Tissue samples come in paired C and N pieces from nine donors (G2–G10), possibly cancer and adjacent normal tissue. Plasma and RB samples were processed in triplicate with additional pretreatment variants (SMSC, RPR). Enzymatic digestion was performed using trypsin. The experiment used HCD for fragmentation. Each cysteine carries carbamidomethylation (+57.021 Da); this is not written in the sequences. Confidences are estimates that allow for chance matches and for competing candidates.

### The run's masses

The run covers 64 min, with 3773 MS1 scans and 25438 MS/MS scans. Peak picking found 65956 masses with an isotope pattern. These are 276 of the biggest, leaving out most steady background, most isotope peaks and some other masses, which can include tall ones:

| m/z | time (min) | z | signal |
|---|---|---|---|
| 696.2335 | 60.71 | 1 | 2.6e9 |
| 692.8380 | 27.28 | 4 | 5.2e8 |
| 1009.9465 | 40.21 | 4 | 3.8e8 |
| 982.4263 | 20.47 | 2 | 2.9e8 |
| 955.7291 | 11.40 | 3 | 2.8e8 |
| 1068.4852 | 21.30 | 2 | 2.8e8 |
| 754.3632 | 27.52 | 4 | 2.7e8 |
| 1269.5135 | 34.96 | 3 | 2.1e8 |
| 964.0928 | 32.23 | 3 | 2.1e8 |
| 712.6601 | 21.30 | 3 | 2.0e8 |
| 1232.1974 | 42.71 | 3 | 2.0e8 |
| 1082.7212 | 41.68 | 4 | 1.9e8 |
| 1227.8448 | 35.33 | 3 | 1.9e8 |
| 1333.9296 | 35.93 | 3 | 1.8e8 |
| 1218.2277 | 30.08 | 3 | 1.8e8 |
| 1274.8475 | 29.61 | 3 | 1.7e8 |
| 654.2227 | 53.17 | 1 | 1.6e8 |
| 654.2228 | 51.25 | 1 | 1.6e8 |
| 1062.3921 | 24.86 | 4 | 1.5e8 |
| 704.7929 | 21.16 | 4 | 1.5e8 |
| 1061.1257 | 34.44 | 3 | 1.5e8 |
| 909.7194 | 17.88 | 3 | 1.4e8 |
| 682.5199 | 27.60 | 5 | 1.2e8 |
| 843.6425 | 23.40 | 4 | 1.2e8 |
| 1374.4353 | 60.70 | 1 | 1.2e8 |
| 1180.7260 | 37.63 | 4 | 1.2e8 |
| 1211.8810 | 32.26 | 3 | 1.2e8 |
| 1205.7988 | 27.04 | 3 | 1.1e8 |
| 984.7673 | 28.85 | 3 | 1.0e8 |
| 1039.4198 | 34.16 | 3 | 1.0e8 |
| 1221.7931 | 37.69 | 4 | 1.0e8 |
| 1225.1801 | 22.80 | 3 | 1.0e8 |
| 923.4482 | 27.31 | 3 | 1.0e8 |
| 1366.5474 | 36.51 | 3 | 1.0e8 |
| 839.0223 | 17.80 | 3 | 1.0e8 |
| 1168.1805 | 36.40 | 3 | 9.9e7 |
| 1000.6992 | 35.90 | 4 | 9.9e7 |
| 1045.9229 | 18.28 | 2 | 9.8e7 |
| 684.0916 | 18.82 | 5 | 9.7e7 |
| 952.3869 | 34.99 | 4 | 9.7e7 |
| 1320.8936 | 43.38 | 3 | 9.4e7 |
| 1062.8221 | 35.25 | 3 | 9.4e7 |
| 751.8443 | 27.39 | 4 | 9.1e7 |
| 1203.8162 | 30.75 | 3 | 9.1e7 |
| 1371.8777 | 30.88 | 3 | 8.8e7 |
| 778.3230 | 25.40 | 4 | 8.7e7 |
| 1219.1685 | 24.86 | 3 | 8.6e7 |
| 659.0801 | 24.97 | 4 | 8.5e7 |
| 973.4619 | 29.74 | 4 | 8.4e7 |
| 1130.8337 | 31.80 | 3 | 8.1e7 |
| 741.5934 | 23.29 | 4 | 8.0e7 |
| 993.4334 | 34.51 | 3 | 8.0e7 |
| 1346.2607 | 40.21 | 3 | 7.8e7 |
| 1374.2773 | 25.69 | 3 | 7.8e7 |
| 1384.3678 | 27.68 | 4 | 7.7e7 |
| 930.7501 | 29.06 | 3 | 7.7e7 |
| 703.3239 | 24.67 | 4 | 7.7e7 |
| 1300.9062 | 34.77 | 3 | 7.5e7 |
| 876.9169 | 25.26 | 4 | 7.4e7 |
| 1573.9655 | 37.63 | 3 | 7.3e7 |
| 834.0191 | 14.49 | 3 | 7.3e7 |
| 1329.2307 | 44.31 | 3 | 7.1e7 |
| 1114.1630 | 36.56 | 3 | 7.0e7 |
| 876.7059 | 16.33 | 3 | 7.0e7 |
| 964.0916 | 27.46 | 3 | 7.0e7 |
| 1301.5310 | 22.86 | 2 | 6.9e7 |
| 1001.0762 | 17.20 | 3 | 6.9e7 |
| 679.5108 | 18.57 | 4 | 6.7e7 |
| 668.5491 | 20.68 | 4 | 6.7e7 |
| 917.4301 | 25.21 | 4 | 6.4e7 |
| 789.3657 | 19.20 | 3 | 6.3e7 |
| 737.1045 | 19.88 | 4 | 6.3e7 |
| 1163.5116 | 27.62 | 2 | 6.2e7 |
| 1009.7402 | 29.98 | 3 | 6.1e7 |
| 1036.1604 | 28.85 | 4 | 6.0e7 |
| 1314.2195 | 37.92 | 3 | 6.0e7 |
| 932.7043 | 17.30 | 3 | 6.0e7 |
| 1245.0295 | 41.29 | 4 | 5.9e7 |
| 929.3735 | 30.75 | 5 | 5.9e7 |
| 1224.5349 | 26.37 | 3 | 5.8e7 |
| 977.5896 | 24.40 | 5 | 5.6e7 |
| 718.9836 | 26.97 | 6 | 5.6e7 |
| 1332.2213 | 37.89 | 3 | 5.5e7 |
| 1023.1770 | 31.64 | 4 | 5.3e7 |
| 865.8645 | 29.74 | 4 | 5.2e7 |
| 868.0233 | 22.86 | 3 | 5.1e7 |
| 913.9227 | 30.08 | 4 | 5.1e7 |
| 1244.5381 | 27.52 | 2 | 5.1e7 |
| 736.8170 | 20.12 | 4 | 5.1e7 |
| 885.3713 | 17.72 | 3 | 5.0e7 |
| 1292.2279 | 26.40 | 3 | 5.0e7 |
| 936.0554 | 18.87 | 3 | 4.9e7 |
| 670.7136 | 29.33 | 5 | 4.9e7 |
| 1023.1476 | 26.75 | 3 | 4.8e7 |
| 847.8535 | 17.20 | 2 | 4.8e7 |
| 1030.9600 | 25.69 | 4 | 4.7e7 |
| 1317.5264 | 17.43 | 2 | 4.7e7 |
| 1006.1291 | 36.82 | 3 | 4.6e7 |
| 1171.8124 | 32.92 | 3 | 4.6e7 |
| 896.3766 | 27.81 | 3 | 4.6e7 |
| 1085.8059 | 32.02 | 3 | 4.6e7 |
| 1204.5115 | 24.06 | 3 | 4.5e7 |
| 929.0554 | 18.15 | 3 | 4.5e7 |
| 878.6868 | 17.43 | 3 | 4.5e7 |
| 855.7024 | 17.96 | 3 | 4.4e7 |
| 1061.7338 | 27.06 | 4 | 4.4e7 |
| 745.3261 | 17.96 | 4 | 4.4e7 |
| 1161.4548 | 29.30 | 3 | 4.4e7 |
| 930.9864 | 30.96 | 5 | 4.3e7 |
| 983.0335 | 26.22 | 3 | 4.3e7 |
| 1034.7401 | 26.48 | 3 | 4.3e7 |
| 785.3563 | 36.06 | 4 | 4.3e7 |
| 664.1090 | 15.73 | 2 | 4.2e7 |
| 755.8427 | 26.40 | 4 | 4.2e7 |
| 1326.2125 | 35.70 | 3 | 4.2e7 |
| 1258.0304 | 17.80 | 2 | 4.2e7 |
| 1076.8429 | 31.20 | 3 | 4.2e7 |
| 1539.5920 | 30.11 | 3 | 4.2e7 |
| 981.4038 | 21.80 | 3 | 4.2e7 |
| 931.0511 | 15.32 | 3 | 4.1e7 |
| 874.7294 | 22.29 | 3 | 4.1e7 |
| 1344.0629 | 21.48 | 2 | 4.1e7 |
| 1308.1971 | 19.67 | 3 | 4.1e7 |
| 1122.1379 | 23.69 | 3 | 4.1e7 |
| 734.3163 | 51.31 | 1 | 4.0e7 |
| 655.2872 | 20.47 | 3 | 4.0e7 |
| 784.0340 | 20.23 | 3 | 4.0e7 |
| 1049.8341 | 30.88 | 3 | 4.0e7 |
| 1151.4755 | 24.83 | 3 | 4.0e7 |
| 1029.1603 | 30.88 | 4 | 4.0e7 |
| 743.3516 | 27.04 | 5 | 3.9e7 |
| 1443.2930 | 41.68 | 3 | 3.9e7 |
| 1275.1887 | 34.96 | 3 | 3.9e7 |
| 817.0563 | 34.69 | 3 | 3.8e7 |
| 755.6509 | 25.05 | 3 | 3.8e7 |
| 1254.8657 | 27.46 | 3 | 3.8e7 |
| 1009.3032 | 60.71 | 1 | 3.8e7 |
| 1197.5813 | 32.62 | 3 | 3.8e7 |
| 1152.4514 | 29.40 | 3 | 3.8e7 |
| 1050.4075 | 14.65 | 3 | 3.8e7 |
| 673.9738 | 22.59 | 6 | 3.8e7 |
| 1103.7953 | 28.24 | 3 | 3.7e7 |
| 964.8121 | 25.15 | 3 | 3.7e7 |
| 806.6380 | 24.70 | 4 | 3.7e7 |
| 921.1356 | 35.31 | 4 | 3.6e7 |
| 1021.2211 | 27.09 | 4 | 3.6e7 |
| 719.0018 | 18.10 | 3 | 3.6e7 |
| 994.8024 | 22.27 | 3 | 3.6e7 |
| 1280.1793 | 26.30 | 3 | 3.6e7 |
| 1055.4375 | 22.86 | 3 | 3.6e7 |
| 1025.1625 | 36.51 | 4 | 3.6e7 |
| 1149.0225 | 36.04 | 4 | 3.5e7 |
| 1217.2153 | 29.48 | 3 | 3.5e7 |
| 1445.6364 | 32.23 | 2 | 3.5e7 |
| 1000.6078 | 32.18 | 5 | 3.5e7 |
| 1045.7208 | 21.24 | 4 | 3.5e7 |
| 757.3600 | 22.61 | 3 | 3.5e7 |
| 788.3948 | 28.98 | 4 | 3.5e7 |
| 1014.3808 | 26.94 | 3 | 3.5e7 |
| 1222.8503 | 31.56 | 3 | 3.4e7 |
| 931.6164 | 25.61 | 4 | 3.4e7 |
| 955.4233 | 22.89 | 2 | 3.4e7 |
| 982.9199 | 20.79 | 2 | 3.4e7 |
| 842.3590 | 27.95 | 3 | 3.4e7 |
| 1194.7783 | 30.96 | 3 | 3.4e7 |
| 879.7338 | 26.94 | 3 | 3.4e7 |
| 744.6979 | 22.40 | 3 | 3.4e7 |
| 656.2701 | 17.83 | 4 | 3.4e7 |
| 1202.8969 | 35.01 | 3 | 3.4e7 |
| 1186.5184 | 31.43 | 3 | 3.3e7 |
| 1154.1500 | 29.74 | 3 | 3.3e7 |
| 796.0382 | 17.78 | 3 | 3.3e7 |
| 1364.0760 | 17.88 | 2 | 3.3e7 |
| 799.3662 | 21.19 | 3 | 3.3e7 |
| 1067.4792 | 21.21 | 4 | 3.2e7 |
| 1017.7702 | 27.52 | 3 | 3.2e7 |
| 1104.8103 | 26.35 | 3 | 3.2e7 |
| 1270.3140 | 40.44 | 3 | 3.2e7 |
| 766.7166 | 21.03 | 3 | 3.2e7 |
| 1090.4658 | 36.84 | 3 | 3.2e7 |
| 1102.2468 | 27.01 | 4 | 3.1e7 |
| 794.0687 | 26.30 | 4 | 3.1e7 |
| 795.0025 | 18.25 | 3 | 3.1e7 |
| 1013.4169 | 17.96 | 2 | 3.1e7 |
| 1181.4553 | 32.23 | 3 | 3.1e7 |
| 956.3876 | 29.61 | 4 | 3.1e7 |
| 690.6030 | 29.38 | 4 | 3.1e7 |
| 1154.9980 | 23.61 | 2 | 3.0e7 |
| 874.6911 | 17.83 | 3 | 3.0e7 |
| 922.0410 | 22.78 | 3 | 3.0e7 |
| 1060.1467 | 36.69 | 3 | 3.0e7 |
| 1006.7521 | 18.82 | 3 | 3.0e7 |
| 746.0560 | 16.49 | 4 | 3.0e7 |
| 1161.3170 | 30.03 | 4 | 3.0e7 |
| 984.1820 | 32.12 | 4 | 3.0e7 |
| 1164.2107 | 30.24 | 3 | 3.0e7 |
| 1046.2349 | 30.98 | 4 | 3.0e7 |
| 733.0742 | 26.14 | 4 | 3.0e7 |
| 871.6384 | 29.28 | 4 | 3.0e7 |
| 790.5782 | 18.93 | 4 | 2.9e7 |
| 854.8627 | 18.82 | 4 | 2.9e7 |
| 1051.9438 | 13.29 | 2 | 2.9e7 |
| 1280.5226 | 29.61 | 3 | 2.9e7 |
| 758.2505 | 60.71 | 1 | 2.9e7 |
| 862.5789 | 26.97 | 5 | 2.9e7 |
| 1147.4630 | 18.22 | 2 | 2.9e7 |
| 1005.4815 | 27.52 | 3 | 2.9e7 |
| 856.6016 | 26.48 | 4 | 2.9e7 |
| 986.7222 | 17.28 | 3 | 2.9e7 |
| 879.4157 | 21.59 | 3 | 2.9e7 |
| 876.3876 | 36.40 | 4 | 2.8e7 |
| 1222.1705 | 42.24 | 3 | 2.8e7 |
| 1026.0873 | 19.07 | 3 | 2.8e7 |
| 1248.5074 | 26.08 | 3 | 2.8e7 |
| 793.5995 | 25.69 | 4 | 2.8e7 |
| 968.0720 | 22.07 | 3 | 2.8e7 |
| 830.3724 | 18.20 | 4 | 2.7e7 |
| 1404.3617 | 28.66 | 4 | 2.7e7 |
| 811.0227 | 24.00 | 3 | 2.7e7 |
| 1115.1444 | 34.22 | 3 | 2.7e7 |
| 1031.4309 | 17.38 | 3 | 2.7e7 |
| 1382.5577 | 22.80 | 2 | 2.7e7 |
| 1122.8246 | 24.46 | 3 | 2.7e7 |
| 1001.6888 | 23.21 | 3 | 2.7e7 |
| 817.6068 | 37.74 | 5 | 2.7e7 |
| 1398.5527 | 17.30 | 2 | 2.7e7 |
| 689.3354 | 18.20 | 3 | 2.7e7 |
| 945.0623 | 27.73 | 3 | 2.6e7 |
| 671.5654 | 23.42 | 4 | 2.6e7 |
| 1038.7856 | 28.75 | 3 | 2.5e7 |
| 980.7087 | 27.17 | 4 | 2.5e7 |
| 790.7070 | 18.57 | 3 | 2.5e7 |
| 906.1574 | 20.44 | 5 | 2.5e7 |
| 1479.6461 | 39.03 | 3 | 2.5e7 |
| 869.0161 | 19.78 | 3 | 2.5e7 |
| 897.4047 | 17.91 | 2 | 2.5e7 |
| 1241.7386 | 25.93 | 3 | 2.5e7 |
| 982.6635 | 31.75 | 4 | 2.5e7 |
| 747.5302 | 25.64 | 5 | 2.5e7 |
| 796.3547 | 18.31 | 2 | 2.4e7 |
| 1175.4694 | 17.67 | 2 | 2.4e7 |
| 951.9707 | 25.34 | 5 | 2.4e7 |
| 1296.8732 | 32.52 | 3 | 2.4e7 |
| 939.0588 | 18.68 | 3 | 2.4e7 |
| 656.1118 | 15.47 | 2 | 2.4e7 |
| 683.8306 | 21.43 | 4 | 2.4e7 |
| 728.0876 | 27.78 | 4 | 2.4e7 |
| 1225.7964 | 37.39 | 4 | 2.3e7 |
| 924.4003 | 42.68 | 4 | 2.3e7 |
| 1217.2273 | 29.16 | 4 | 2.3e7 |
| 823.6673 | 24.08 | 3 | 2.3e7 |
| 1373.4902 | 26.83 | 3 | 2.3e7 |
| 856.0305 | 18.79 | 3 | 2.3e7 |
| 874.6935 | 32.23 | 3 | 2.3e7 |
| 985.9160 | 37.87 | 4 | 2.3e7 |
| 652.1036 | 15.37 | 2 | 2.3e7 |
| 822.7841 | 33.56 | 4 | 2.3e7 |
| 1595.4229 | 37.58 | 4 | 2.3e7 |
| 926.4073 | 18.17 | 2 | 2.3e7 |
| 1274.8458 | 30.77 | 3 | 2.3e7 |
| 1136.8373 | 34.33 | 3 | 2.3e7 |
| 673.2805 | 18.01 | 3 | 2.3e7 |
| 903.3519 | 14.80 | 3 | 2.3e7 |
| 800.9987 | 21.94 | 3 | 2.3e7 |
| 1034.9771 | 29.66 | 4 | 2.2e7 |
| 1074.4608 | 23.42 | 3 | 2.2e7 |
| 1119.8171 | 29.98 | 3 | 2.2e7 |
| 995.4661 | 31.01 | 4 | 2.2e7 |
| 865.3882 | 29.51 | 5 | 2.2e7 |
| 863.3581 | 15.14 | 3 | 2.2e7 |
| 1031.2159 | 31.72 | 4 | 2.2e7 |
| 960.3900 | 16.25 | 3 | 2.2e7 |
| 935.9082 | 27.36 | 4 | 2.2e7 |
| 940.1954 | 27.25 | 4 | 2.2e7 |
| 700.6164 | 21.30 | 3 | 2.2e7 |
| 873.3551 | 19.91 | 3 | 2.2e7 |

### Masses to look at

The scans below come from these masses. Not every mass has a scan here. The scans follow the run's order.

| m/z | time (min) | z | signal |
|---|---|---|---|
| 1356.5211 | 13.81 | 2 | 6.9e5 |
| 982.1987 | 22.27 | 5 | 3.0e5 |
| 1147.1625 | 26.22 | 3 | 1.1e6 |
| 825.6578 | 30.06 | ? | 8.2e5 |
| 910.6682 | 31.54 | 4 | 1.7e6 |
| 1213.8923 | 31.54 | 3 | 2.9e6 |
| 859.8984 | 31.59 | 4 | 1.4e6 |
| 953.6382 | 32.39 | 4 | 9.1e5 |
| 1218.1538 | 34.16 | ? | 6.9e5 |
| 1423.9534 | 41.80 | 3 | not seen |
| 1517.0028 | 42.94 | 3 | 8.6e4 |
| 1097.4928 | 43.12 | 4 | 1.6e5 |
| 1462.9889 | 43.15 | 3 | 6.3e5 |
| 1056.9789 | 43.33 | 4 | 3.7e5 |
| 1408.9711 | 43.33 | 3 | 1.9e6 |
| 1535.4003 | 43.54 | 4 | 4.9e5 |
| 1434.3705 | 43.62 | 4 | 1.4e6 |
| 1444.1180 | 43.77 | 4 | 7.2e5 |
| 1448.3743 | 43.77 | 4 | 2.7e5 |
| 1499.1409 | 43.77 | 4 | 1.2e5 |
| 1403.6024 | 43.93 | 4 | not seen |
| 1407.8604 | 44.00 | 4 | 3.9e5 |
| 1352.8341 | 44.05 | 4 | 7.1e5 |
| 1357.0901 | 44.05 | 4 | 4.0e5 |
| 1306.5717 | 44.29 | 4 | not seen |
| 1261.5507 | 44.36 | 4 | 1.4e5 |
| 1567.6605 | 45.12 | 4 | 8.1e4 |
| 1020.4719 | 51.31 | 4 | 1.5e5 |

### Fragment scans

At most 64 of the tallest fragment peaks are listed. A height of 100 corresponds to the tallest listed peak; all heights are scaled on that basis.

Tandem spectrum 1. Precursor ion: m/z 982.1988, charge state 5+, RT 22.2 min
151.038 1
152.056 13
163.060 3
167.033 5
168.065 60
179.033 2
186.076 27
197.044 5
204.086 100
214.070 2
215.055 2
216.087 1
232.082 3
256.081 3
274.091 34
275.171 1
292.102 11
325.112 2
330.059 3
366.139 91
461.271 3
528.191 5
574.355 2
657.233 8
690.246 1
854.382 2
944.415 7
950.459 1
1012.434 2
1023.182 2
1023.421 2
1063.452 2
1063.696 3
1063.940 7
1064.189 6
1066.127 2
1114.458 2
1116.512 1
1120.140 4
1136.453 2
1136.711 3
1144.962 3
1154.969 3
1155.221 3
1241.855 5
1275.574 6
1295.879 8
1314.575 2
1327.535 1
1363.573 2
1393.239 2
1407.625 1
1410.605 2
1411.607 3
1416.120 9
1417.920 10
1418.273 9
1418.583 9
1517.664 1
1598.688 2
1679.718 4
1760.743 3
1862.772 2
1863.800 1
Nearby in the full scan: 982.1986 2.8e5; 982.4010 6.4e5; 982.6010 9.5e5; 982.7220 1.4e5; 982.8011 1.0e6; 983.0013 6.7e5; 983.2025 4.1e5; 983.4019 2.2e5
Peak labels: none
Match: no peptide assigned

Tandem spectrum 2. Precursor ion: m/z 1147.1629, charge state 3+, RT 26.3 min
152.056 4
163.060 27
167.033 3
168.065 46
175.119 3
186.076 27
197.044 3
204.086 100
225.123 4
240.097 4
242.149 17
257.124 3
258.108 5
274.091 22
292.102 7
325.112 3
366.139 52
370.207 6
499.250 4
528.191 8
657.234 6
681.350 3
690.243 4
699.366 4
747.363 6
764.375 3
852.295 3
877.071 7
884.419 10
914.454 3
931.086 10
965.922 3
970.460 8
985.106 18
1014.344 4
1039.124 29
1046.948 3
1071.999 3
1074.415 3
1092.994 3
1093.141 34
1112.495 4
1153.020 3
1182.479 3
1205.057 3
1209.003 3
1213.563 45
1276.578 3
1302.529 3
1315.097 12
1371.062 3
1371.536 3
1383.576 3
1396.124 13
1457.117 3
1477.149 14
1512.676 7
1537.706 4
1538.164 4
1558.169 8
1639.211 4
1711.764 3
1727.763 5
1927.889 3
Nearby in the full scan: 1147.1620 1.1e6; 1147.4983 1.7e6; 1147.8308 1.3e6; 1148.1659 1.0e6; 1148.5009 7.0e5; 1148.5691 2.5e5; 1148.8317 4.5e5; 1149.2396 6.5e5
Peak labels: {"204.086": "HexNAc", "366.139": "HexHexNAc", "168.065": "HexNAc-2H2O", "1213.563": "Y1++", "1039.124": "Y5+++", "186.076": "HexNAc-H2O", "985.106": "Y4+++", "242.149": "b_2", "1477.149": "Y4++", "1396.124": "Y3++", "1315.097": "Y2++", "931.086": "Y3+++", "1558.169": "Y5++", "528.191": "Hex2HexNAc", "877.071": "Y2+++", "370.207": "b_3", "258.108": "internal-QE", "240.097": "internal-QE-H2O", "699.366": "b_6", "225.123": "b_2-NH3", "499.250": "b_4", "175.119": "y_1", "257.124": "internal-QQ", "914.454": "b_9"}
Match: IQQESLGSAPLMGDDHPNASR plus an N-glycan near 1216 Da; its composition is open (90%)

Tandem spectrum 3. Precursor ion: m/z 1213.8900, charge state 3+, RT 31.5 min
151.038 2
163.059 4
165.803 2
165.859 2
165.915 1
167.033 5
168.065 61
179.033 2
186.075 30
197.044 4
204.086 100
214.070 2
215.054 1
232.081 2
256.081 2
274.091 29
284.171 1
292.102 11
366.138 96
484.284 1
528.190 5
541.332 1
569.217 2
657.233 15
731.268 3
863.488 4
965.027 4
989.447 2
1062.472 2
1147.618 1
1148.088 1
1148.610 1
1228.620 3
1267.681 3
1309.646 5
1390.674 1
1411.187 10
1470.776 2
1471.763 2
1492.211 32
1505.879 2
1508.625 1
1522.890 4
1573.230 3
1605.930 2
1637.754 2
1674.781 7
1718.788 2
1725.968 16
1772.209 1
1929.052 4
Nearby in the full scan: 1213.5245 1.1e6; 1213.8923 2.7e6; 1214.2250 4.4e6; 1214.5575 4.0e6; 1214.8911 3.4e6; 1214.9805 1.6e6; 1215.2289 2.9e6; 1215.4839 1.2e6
Peak labels: {"204.086": "HexNAc", "366.138": "HexHexNAc", "168.065": "HexNAc-2H2O", "186.075": "HexNAc-H2O", "274.091": "NeuAc-H2O", "1725.968": "Y1", "657.233": "HexHexNAcNeuAc", "292.102": "NeuAc", "528.190": "Hex2HexNAc", "863.488": "Y1++", "1929.052": "Y2", "1522.890": "Y0", "965.027": "Y2++", "484.284": "y_4", "284.171": "y_2", "541.332": "b_6"}
Match: VVTVAALGTN[+2116.7564]ISIHK (90%)

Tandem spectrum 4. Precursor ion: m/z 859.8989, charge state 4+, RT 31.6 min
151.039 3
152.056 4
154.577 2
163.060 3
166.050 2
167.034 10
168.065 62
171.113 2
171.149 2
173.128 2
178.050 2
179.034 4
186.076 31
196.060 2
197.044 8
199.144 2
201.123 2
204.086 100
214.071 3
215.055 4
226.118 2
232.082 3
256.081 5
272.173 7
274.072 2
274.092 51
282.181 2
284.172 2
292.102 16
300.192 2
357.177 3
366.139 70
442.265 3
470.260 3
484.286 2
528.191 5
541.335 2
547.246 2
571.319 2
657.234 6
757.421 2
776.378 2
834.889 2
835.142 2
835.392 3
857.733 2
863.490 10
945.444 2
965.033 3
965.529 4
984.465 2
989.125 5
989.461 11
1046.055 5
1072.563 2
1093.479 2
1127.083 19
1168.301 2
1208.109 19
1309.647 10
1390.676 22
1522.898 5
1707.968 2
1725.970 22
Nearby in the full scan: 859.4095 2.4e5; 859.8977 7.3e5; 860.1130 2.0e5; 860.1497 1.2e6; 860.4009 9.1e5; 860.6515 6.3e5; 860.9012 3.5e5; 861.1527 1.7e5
Peak labels: {"204.086": "HexNAc", "366.139": "HexHexNAc", "168.065": "HexNAc-2H2O", "274.092": "NeuAc-H2O", "186.076": "HexNAc-H2O", "1725.970": "Y1", "1208.109": "Y5++", "1127.083": "Y4++", "292.102": "NeuAc", "863.490": "Y1++", "657.234": "HexHexNAcNeuAc", "528.191": "Hex2HexNAc", "1046.055": "Y3++", "1522.898": "Y0", "965.529": "Y2++ 13C", "965.033": "Y2++", "284.172": "y_2", "484.286": "y_4", "201.123": "internal-VT", "541.335": "b_6", "171.149": "a_2", "173.128": "internal-VT-CO", "300.192": "b_3", "171.113": "internal-VA", "199.144": "b_2", "282.181": "b_3-H2O"}
Match: VVTVAALGTN[+1913.6770]ISIHK (90%)

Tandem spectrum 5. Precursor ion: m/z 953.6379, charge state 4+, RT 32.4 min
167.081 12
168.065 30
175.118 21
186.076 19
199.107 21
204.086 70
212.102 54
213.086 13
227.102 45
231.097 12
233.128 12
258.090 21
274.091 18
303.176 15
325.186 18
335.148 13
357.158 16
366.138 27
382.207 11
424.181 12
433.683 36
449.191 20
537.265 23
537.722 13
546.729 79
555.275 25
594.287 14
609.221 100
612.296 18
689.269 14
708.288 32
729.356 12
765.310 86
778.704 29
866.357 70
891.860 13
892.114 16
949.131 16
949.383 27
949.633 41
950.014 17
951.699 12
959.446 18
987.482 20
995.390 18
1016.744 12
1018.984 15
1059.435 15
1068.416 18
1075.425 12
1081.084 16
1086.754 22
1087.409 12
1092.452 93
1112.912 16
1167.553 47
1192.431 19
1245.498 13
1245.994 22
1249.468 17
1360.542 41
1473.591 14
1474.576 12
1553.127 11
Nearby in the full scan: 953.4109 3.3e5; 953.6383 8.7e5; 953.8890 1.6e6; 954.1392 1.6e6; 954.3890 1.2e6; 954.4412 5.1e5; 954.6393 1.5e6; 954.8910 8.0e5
Peak labels: {"609.221": "y_4", "1092.452": "y_9", "765.310": "y_6", "546.729": "y_9++", "866.357": "y_7", "212.102": "internal-PN", "227.102": "internal-PE", "949.633": "precursor-NH3++++ 13C", "1360.542": "b_24++", "433.683": "y_7++", "708.288": "y_5", "949.383": "precursor-NH3++++", "555.275": "b_5", "537.265": "b_5-H2O", "199.107": "internal-TP", "175.118": "y_1", "258.090": "internal-PC", "449.191": "y_3", "1192.431": "y_20++", "959.446": "b_9", "612.296": "b_6", "325.186": "internal-PNL", "995.390": "y_8", "949.131": "precursor-H2O++++", "357.158": "internal-PCV", "594.287": "b_6-H2O", "1473.591": "b_26++", "537.722": "y_9-H2O++", "335.148": "y_2", "213.086": "b_2-H2O", "1075.425": "y_9-NH3", "424.181": "b_4-H2O", "951.699": "y_24+++", "231.097": "b_2", "382.207": "internal-PNLG"}
Match: ETPNLGPYSPCVLCACNGHSETCDPETGVCNCR (90%)

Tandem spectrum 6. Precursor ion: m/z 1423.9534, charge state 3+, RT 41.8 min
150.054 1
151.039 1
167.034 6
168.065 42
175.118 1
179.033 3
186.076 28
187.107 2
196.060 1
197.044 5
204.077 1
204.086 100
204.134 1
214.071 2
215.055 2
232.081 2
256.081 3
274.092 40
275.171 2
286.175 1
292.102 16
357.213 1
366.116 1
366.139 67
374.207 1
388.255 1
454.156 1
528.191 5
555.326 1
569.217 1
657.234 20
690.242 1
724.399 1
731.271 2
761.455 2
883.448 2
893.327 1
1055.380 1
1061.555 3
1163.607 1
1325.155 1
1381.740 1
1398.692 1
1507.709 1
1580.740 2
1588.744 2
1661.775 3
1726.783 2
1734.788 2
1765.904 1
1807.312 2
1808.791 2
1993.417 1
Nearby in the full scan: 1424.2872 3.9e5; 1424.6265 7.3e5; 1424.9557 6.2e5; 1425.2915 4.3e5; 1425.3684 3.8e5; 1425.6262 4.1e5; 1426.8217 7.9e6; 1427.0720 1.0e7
Peak labels: {"204.086": "HexNAc", "366.139": "HexHexNAc", "168.065": "HexNAc-2H2O", "186.076": "HexNAc-H2O", "528.191": "Hex2HexNAc", "1061.555": "Y1++", "187.107": "b_2", "286.175": "b_3", "175.118": "y_1", "1325.155": "Y4++", "357.213": "b_4", "724.399": "y_6"}
Match: SVVAPATDGGLNLTSTFLR with an N-glycan of about 2351 Da, composition not settled (90%)

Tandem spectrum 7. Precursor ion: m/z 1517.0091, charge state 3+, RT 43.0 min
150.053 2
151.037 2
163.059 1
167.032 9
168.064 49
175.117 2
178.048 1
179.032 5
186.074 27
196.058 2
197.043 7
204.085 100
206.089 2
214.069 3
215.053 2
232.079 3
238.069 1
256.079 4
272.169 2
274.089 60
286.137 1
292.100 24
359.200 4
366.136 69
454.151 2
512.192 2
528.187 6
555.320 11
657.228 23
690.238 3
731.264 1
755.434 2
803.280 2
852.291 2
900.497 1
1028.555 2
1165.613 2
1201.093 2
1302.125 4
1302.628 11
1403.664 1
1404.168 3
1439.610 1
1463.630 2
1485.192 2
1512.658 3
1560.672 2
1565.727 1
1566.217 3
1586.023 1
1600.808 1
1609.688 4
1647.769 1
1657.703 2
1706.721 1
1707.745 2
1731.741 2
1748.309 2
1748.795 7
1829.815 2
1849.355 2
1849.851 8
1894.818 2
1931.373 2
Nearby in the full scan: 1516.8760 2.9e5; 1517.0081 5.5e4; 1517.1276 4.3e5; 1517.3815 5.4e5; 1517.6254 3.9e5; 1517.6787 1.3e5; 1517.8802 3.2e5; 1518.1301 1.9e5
Peak labels: none
Match: not identified

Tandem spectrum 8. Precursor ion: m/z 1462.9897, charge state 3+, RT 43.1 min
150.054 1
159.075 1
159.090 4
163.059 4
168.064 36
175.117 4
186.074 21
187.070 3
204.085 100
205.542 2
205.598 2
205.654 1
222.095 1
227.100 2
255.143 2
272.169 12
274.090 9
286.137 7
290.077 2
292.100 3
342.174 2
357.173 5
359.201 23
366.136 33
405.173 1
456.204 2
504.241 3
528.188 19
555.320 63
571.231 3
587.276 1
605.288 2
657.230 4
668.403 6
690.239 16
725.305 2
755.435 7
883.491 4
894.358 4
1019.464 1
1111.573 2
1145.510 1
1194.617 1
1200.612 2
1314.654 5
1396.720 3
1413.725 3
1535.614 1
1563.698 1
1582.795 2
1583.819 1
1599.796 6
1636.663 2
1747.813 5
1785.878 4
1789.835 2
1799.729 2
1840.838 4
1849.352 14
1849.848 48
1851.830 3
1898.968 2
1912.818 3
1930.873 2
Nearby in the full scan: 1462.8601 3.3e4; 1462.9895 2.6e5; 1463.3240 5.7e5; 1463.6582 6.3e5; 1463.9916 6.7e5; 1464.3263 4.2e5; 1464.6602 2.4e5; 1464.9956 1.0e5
Peak labels: {"204.085": "HexNAc", "555.320": "y_5", "1849.848": "Y1++ 13C", "168.064": "HexNAc-2H2O", "366.136": "HexHexNAc", "359.201": "y_3", "186.074": "HexNAc-H2O", "528.188": "Hex2HexNAc", "1849.352": "Y1++", "272.169": "y_2", "286.137": "b_3", "755.435": "y_7", "668.403": "y_6", "357.173": "b_4", "1747.813": "Y0++", "175.117": "y_1", "894.358": "b_8", "159.090": "imm(W)", "883.491": "y_8", "504.241": "b_5", "187.070": "b_2", "571.231": "internal-PETQD", "1396.720": "y_12", "1912.818": "b_17", "255.143": "y_2-NH3", "1111.573": "y_10", "605.288": "b_6", "1582.795": "y_13", "1799.729": "b_16", "227.100": "internal-EP", "342.174": "y_3-NH3", "1636.663": "b_15", "290.077": "internal-CE", "456.204": "internal-PETQ", "1535.614": "b_14", "159.075": "a_2", "587.276": "b_6-H2O"}
Match: DAVAFTCEPETQDATYLWWVNNQSLPVSPR with an N-glycan of about 892 Da, composition not settled (90%)

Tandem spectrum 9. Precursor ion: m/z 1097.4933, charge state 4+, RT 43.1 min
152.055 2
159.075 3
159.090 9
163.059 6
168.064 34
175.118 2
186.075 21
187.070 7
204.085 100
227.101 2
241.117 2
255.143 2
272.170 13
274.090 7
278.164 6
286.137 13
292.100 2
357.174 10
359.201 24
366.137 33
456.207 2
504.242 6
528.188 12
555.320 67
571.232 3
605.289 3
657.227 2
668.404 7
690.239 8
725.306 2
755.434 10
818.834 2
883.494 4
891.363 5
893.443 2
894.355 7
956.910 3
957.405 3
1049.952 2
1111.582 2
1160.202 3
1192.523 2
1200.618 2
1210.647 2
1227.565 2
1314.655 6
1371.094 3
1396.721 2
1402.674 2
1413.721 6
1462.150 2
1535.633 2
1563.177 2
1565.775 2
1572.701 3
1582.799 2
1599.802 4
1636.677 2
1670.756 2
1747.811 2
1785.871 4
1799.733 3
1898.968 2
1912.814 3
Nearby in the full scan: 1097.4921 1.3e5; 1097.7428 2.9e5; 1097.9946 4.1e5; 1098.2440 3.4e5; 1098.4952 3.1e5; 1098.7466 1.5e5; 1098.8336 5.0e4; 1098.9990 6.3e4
Peak labels: none
Match: no peptide assigned

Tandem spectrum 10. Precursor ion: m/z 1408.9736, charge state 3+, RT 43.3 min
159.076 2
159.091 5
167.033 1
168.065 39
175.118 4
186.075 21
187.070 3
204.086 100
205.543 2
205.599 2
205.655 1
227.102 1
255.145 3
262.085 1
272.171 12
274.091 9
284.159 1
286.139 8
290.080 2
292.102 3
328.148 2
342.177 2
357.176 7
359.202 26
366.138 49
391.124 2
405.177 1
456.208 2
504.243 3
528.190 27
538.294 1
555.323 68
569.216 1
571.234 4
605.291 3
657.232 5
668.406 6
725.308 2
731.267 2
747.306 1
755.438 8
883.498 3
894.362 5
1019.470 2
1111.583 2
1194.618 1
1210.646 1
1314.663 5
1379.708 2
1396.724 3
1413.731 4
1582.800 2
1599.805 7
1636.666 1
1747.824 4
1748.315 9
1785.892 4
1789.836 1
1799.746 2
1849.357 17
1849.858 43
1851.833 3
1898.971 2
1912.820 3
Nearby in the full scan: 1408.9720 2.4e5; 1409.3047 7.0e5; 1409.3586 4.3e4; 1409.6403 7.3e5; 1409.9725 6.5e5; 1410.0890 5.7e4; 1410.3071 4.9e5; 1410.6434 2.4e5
Peak labels: {"204.086": "HexNAc", "555.323": "y_5", "366.138": "HexHexNAc", "1849.858": "Y1++ 13C", "168.065": "HexNAc-2H2O", "528.190": "Hex2HexNAc", "359.202": "y_3", "186.075": "HexNAc-H2O", "1849.357": "Y1++", "272.171": "y_2", "1748.315": "Y0++ 13C", "755.438": "y_7", "286.139": "b_3", "357.176": "b_4", "668.406": "y_6", "894.362": "b_8", "159.091": "imm(W)", "175.118": "y_1", "1747.824": "Y0++", "571.234": "internal-PETQD", "883.498": "y_8", "187.070": "b_2", "1912.820": "b_17", "504.243": "b_5", "255.145": "y_2-NH3", "1396.724": "y_12", "605.291": "b_6", "1111.583": "y_10", "1582.800": "y_13", "456.208": "internal-PETQ", "342.177": "y_3-NH3", "1799.746": "b_16", "290.080": "internal-CE", "1379.708": "y_12-NH3", "159.076": "a_2", "391.124": "internal-TCE", "328.148": "internal-PET", "227.102": "internal-EP", "538.294": "y_5-NH3", "262.085": "internal-TC", "284.159": "internal-PVS", "1210.646": "y_11", "1636.666": "b_15", "747.306": "b_7-H2O"}
Match: DAVAFTCEPETQDATYLWWVNNQSLPVSPR, glycosylated (about 730 Da of glycan, composition uncertain) (90%)

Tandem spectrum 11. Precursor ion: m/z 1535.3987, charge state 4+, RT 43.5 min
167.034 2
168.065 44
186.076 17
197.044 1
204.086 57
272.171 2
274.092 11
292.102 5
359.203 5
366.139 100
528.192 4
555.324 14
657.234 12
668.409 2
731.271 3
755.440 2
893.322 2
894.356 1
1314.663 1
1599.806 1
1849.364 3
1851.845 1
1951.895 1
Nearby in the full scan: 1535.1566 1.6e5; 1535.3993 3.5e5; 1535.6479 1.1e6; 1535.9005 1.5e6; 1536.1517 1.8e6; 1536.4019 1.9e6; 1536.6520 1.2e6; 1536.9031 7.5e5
Peak labels: none
Match: none found

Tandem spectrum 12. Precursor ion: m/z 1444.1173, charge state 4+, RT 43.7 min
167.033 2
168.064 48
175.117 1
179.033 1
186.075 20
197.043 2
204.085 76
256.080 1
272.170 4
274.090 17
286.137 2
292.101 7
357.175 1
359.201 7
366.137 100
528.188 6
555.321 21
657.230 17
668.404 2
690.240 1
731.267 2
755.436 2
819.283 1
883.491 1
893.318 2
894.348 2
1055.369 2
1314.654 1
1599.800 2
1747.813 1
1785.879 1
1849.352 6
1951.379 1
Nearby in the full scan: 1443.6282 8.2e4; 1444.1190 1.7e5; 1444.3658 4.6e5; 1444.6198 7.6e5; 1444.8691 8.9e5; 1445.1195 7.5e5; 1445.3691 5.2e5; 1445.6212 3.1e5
Peak labels: {"366.137": "HexHexNAc", "204.085": "HexNAc", "168.064": "HexNAc-2H2O", "555.321": "y_5", "186.075": "HexNAc-H2O", "657.230": "HexHexNAcNeuAc", "274.090": "NeuAc-H2O", "359.201": "y_3", "292.101": "NeuAc", "528.188": "Hex2HexNAc", "1849.352": "Y1++", "272.170": "y_2", "668.404": "y_6", "755.436": "y_7", "286.137": "b_3", "357.175": "b_4", "1747.813": "Y0++", "175.117": "y_1", "883.491": "y_8"}
Match: DAVAFTCEPETQDATYLWWVNN[+2278.8092]QSLPVSPR (90%)

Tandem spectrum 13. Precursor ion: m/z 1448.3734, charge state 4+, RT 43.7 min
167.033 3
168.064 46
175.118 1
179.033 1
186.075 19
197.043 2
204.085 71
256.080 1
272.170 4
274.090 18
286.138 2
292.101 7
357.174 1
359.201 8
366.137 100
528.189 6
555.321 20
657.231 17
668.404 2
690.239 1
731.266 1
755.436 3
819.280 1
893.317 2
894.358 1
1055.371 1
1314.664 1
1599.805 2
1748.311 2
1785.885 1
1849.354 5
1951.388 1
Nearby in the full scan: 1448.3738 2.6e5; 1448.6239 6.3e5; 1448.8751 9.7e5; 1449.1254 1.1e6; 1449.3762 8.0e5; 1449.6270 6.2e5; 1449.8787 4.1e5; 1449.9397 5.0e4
Peak labels: none
Match: not identified

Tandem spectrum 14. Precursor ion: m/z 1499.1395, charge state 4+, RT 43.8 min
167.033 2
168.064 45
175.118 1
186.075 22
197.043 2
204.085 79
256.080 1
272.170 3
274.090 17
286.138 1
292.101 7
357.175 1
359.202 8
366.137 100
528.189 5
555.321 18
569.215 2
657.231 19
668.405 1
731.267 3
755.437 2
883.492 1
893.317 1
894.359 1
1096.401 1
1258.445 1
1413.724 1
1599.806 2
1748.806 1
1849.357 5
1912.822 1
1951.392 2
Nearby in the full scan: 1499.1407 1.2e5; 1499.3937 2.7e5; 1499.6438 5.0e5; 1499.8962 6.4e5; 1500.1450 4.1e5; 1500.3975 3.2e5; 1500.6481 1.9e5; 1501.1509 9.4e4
Peak labels: none
Match: not identified

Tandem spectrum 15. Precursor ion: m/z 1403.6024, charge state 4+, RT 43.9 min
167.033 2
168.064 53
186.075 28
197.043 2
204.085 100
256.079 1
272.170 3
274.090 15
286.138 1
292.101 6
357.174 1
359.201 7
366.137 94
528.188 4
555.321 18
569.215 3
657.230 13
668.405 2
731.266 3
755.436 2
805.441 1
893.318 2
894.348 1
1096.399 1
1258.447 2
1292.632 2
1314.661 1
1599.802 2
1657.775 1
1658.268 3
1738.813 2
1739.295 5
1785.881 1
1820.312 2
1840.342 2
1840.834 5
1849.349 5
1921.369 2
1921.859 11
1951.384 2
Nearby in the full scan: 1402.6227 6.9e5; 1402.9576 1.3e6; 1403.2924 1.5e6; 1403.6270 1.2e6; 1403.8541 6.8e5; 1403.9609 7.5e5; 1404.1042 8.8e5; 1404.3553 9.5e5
Peak labels: none
Match: no peptide assigned

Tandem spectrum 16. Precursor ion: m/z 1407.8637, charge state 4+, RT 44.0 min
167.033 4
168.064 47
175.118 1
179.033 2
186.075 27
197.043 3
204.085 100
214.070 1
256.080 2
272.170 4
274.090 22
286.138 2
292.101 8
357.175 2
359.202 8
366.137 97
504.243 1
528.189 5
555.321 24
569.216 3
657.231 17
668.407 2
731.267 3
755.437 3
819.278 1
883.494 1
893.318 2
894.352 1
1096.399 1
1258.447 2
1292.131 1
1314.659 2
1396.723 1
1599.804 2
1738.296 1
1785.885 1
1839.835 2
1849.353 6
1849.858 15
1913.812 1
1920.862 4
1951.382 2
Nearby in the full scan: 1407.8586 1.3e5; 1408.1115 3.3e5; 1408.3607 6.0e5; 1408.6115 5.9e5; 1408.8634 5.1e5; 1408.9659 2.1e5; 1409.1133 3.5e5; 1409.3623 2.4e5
Peak labels: none
Match: none found

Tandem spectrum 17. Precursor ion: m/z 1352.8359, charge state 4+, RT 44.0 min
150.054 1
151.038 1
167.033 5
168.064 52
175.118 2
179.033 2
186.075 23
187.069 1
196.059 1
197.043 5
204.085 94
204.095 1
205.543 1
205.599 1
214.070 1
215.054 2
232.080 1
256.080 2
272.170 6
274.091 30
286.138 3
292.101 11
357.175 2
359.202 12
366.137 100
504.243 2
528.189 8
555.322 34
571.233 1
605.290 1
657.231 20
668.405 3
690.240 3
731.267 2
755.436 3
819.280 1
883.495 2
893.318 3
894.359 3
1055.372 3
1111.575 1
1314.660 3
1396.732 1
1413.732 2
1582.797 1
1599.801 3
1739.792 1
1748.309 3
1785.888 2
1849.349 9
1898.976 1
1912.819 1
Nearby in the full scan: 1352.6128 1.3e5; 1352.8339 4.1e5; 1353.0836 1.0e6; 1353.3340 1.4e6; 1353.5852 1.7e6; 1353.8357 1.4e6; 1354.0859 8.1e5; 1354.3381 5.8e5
Peak labels: none
Match: not identified

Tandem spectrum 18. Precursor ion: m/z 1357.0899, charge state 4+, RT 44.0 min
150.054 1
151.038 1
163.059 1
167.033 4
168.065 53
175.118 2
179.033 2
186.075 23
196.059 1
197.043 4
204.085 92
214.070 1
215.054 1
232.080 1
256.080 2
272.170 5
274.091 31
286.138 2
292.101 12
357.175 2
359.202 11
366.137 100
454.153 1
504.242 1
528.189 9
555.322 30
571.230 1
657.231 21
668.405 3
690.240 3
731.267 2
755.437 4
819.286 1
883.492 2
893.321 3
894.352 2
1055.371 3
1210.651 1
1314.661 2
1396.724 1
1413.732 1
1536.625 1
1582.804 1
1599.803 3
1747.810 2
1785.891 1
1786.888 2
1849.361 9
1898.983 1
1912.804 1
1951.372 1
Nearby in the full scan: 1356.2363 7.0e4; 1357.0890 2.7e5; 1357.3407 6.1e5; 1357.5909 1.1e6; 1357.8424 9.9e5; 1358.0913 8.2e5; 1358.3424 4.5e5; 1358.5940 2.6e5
Peak labels: {"366.137": "HexHexNAc", "204.085": "HexNAc", "168.065": "HexNAc-2H2O", "555.322": "y_5", "186.075": "HexNAc-H2O", "359.202": "y_3", "1849.361": "Y1++", "528.189": "Hex2HexNAc", "272.170": "y_2", "755.437": "y_7", "668.405": "y_6", "286.138": "b_3", "357.175": "b_4", "175.118": "y_1", "1747.810": "Y0++", "883.492": "y_8", "504.242": "b_5", "1912.804": "b_17", "1396.724": "y_12", "571.230": "internal-PETQD", "1582.804": "y_13", "1210.651": "y_11"}
Match: DAVAFTCEPETQDATYLWWVNNQSLPVSPR, glycosylated (about 1931 Da of glycan, composition uncertain) (90%)

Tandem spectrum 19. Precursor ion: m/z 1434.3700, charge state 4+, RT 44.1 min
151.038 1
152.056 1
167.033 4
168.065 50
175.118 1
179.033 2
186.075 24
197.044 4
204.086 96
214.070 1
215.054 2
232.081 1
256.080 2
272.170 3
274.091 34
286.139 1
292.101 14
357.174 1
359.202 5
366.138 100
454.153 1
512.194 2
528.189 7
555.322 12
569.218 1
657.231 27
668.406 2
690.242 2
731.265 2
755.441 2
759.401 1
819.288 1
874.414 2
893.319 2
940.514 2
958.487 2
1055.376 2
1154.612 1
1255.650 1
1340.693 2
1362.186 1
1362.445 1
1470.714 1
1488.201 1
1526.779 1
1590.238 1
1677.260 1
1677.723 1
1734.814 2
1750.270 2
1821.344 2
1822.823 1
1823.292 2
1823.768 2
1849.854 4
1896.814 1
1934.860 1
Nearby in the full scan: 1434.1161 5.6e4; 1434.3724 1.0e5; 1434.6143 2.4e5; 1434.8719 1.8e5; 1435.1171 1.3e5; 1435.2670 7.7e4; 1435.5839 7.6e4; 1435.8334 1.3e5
Peak labels: none
Match: unassigned

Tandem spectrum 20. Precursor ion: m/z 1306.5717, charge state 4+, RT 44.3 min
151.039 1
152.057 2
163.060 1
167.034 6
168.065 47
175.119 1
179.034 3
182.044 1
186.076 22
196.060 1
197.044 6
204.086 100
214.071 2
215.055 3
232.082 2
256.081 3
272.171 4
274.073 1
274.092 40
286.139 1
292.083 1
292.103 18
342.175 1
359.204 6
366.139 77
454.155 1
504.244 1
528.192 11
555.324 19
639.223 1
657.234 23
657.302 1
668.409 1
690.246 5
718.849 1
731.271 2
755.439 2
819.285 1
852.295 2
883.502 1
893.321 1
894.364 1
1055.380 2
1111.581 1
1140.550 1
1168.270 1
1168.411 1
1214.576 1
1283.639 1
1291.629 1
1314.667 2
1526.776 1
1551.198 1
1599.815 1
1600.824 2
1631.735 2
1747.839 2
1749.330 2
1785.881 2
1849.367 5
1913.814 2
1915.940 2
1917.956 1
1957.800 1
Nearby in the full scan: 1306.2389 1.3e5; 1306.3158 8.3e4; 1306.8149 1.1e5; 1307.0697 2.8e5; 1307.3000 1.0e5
Peak labels: none
Match: not identified

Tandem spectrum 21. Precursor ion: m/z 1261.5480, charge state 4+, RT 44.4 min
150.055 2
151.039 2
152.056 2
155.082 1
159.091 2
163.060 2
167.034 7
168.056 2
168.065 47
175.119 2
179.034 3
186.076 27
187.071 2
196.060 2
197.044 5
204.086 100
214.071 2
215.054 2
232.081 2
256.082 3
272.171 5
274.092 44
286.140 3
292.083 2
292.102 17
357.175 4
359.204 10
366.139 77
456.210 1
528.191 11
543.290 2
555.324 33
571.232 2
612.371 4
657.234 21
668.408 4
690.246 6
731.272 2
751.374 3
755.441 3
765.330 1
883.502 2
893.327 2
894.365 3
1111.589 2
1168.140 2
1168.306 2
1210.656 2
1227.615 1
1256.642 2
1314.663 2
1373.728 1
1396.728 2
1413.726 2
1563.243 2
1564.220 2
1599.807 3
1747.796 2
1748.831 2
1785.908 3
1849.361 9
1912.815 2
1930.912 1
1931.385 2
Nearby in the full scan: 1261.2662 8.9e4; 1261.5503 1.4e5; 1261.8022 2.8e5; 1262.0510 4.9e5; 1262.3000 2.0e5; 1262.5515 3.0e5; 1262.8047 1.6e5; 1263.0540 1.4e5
Peak labels: none
Match: none found

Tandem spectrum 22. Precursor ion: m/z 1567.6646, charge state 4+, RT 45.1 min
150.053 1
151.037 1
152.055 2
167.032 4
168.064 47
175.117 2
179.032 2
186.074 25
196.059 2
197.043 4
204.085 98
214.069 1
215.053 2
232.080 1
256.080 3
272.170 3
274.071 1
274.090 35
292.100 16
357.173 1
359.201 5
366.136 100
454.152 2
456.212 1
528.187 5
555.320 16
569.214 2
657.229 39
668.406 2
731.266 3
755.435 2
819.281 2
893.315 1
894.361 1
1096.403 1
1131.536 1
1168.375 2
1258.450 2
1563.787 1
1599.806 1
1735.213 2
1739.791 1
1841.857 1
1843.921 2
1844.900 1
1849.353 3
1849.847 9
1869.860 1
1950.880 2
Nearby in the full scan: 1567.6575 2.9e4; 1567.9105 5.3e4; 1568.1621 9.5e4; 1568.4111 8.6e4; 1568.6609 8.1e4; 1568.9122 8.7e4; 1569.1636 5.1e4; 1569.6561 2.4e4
Peak labels: {"366.136": "HexHexNAc", "204.085": "HexNAc", "168.064": "HexNAc-2H2O", "657.229": "HexHexNAcNeuAc", "274.090": "NeuAc-H2O", "186.074": "HexNAc-H2O", "292.100": "NeuAc", "555.320": "y_5", "1849.847": "Y1++ 13C", "359.201": "y_3", "528.187": "Hex2HexNAc", "1849.353": "Y1++", "272.170": "y_2", "755.435": "y_7", "1950.880": "Y2++", "175.117": "y_1", "668.406": "y_6", "357.173": "b_4", "894.361": "b_8"}
Match: DAVAFTCEPETQDATYLWWVNN[+2772.9840]QSLPVSPR (90%)

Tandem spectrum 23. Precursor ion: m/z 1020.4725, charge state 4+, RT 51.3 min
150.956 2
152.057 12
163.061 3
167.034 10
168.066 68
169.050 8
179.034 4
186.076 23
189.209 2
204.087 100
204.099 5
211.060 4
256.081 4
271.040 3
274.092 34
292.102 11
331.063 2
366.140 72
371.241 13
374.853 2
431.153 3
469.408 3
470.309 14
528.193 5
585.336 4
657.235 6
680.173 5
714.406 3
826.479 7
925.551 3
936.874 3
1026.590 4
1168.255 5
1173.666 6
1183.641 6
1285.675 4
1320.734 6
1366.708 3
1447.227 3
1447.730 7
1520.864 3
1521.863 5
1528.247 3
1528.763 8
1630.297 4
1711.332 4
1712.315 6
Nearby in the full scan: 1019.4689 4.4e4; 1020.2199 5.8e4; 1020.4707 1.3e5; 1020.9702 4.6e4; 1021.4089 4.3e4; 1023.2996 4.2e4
Peak labels: {"204.087": "HexNAc", "366.140": "HexHexNAc", "168.066": "HexNAc-2H2O", "274.092": "NeuAc-H2O", "186.076": "HexNAc-H2O", "470.309": "y_4", "371.241": "y_3", "292.102": "NeuAc", "826.479": "y_7", "1447.730": "Y4++ 13C", "1320.734": "y_11", "1173.666": "y_10", "1183.641": "Y1++", "657.235": "HexHexNAcNeuAc", "1521.863": "y_13 13C", "528.193": "Hex2HexNAc", "1026.590": "y_9", "585.336": "y_5", "925.551": "y_8", "1447.227": "Y4++", "1520.864": "y_13", "1528.247": "Y5++"}
Match: VSN[+1913.6770]QTLSLFFTVLQDVPVR with an M+2 precursor (90%)

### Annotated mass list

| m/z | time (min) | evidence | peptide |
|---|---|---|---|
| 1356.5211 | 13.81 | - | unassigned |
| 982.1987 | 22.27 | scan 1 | unassigned |
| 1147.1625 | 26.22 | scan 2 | IQQESLGSAPLMGDDHPNASR plus an N-glycan near 1216 Da; its composition is open |
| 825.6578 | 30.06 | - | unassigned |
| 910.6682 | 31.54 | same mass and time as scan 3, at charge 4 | VVTVAALGTN[+2116.7564]ISIHK |
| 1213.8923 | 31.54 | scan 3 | VVTVAALGTN[+2116.7564]ISIHK |
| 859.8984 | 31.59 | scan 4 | VVTVAALGTN[+1913.6770]ISIHK |
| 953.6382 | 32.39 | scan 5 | ETPNLGPYSPCVLCACNGHSETCDPETGVCNCR |
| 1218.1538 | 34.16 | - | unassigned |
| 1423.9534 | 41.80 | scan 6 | SVVAPATDGGLNLTSTFLR carrying about 2351 Da of N-glycan of unsettled composition |
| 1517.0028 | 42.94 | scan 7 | unassigned |
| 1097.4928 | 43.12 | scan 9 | unassigned |
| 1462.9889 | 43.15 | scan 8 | DAVAFTCEPETQDATYLWWVNNQSLPVSPR carrying about 892 Da of N-glycan of unsettled composition |
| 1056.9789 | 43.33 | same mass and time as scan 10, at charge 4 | DAVAFTCEPETQDATYLWWVNNQSLPVSPR with an N-glycan of about 730 Da, composition not settled |
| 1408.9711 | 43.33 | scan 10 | DAVAFTCEPETQDATYLWWVNNQSLPVSPR plus an N-glycan near 730 Da; its composition is open |
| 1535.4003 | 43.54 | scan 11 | unassigned |
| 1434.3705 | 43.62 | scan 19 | unassigned |
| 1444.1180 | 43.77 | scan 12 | DAVAFTCEPETQDATYLWWVNN[+2278.8092]QSLPVSPR |
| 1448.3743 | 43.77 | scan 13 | unassigned |
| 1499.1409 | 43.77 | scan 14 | unassigned |
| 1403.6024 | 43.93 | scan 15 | unassigned |
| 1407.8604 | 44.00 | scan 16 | unassigned |
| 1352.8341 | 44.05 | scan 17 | unassigned |
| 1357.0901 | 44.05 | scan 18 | DAVAFTCEPETQDATYLWWVNNQSLPVSPR with an N-glycan of about 1931 Da, composition not settled |
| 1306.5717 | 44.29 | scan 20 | unassigned |
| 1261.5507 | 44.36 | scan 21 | unassigned |
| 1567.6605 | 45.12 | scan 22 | DAVAFTCEPETQDATYLWWVNN[+2772.9840]QSLPVSPR |
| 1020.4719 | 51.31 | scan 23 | VSN[+1913.6770]QTLSLFFTVLQDVPVR with an M+2 precursor |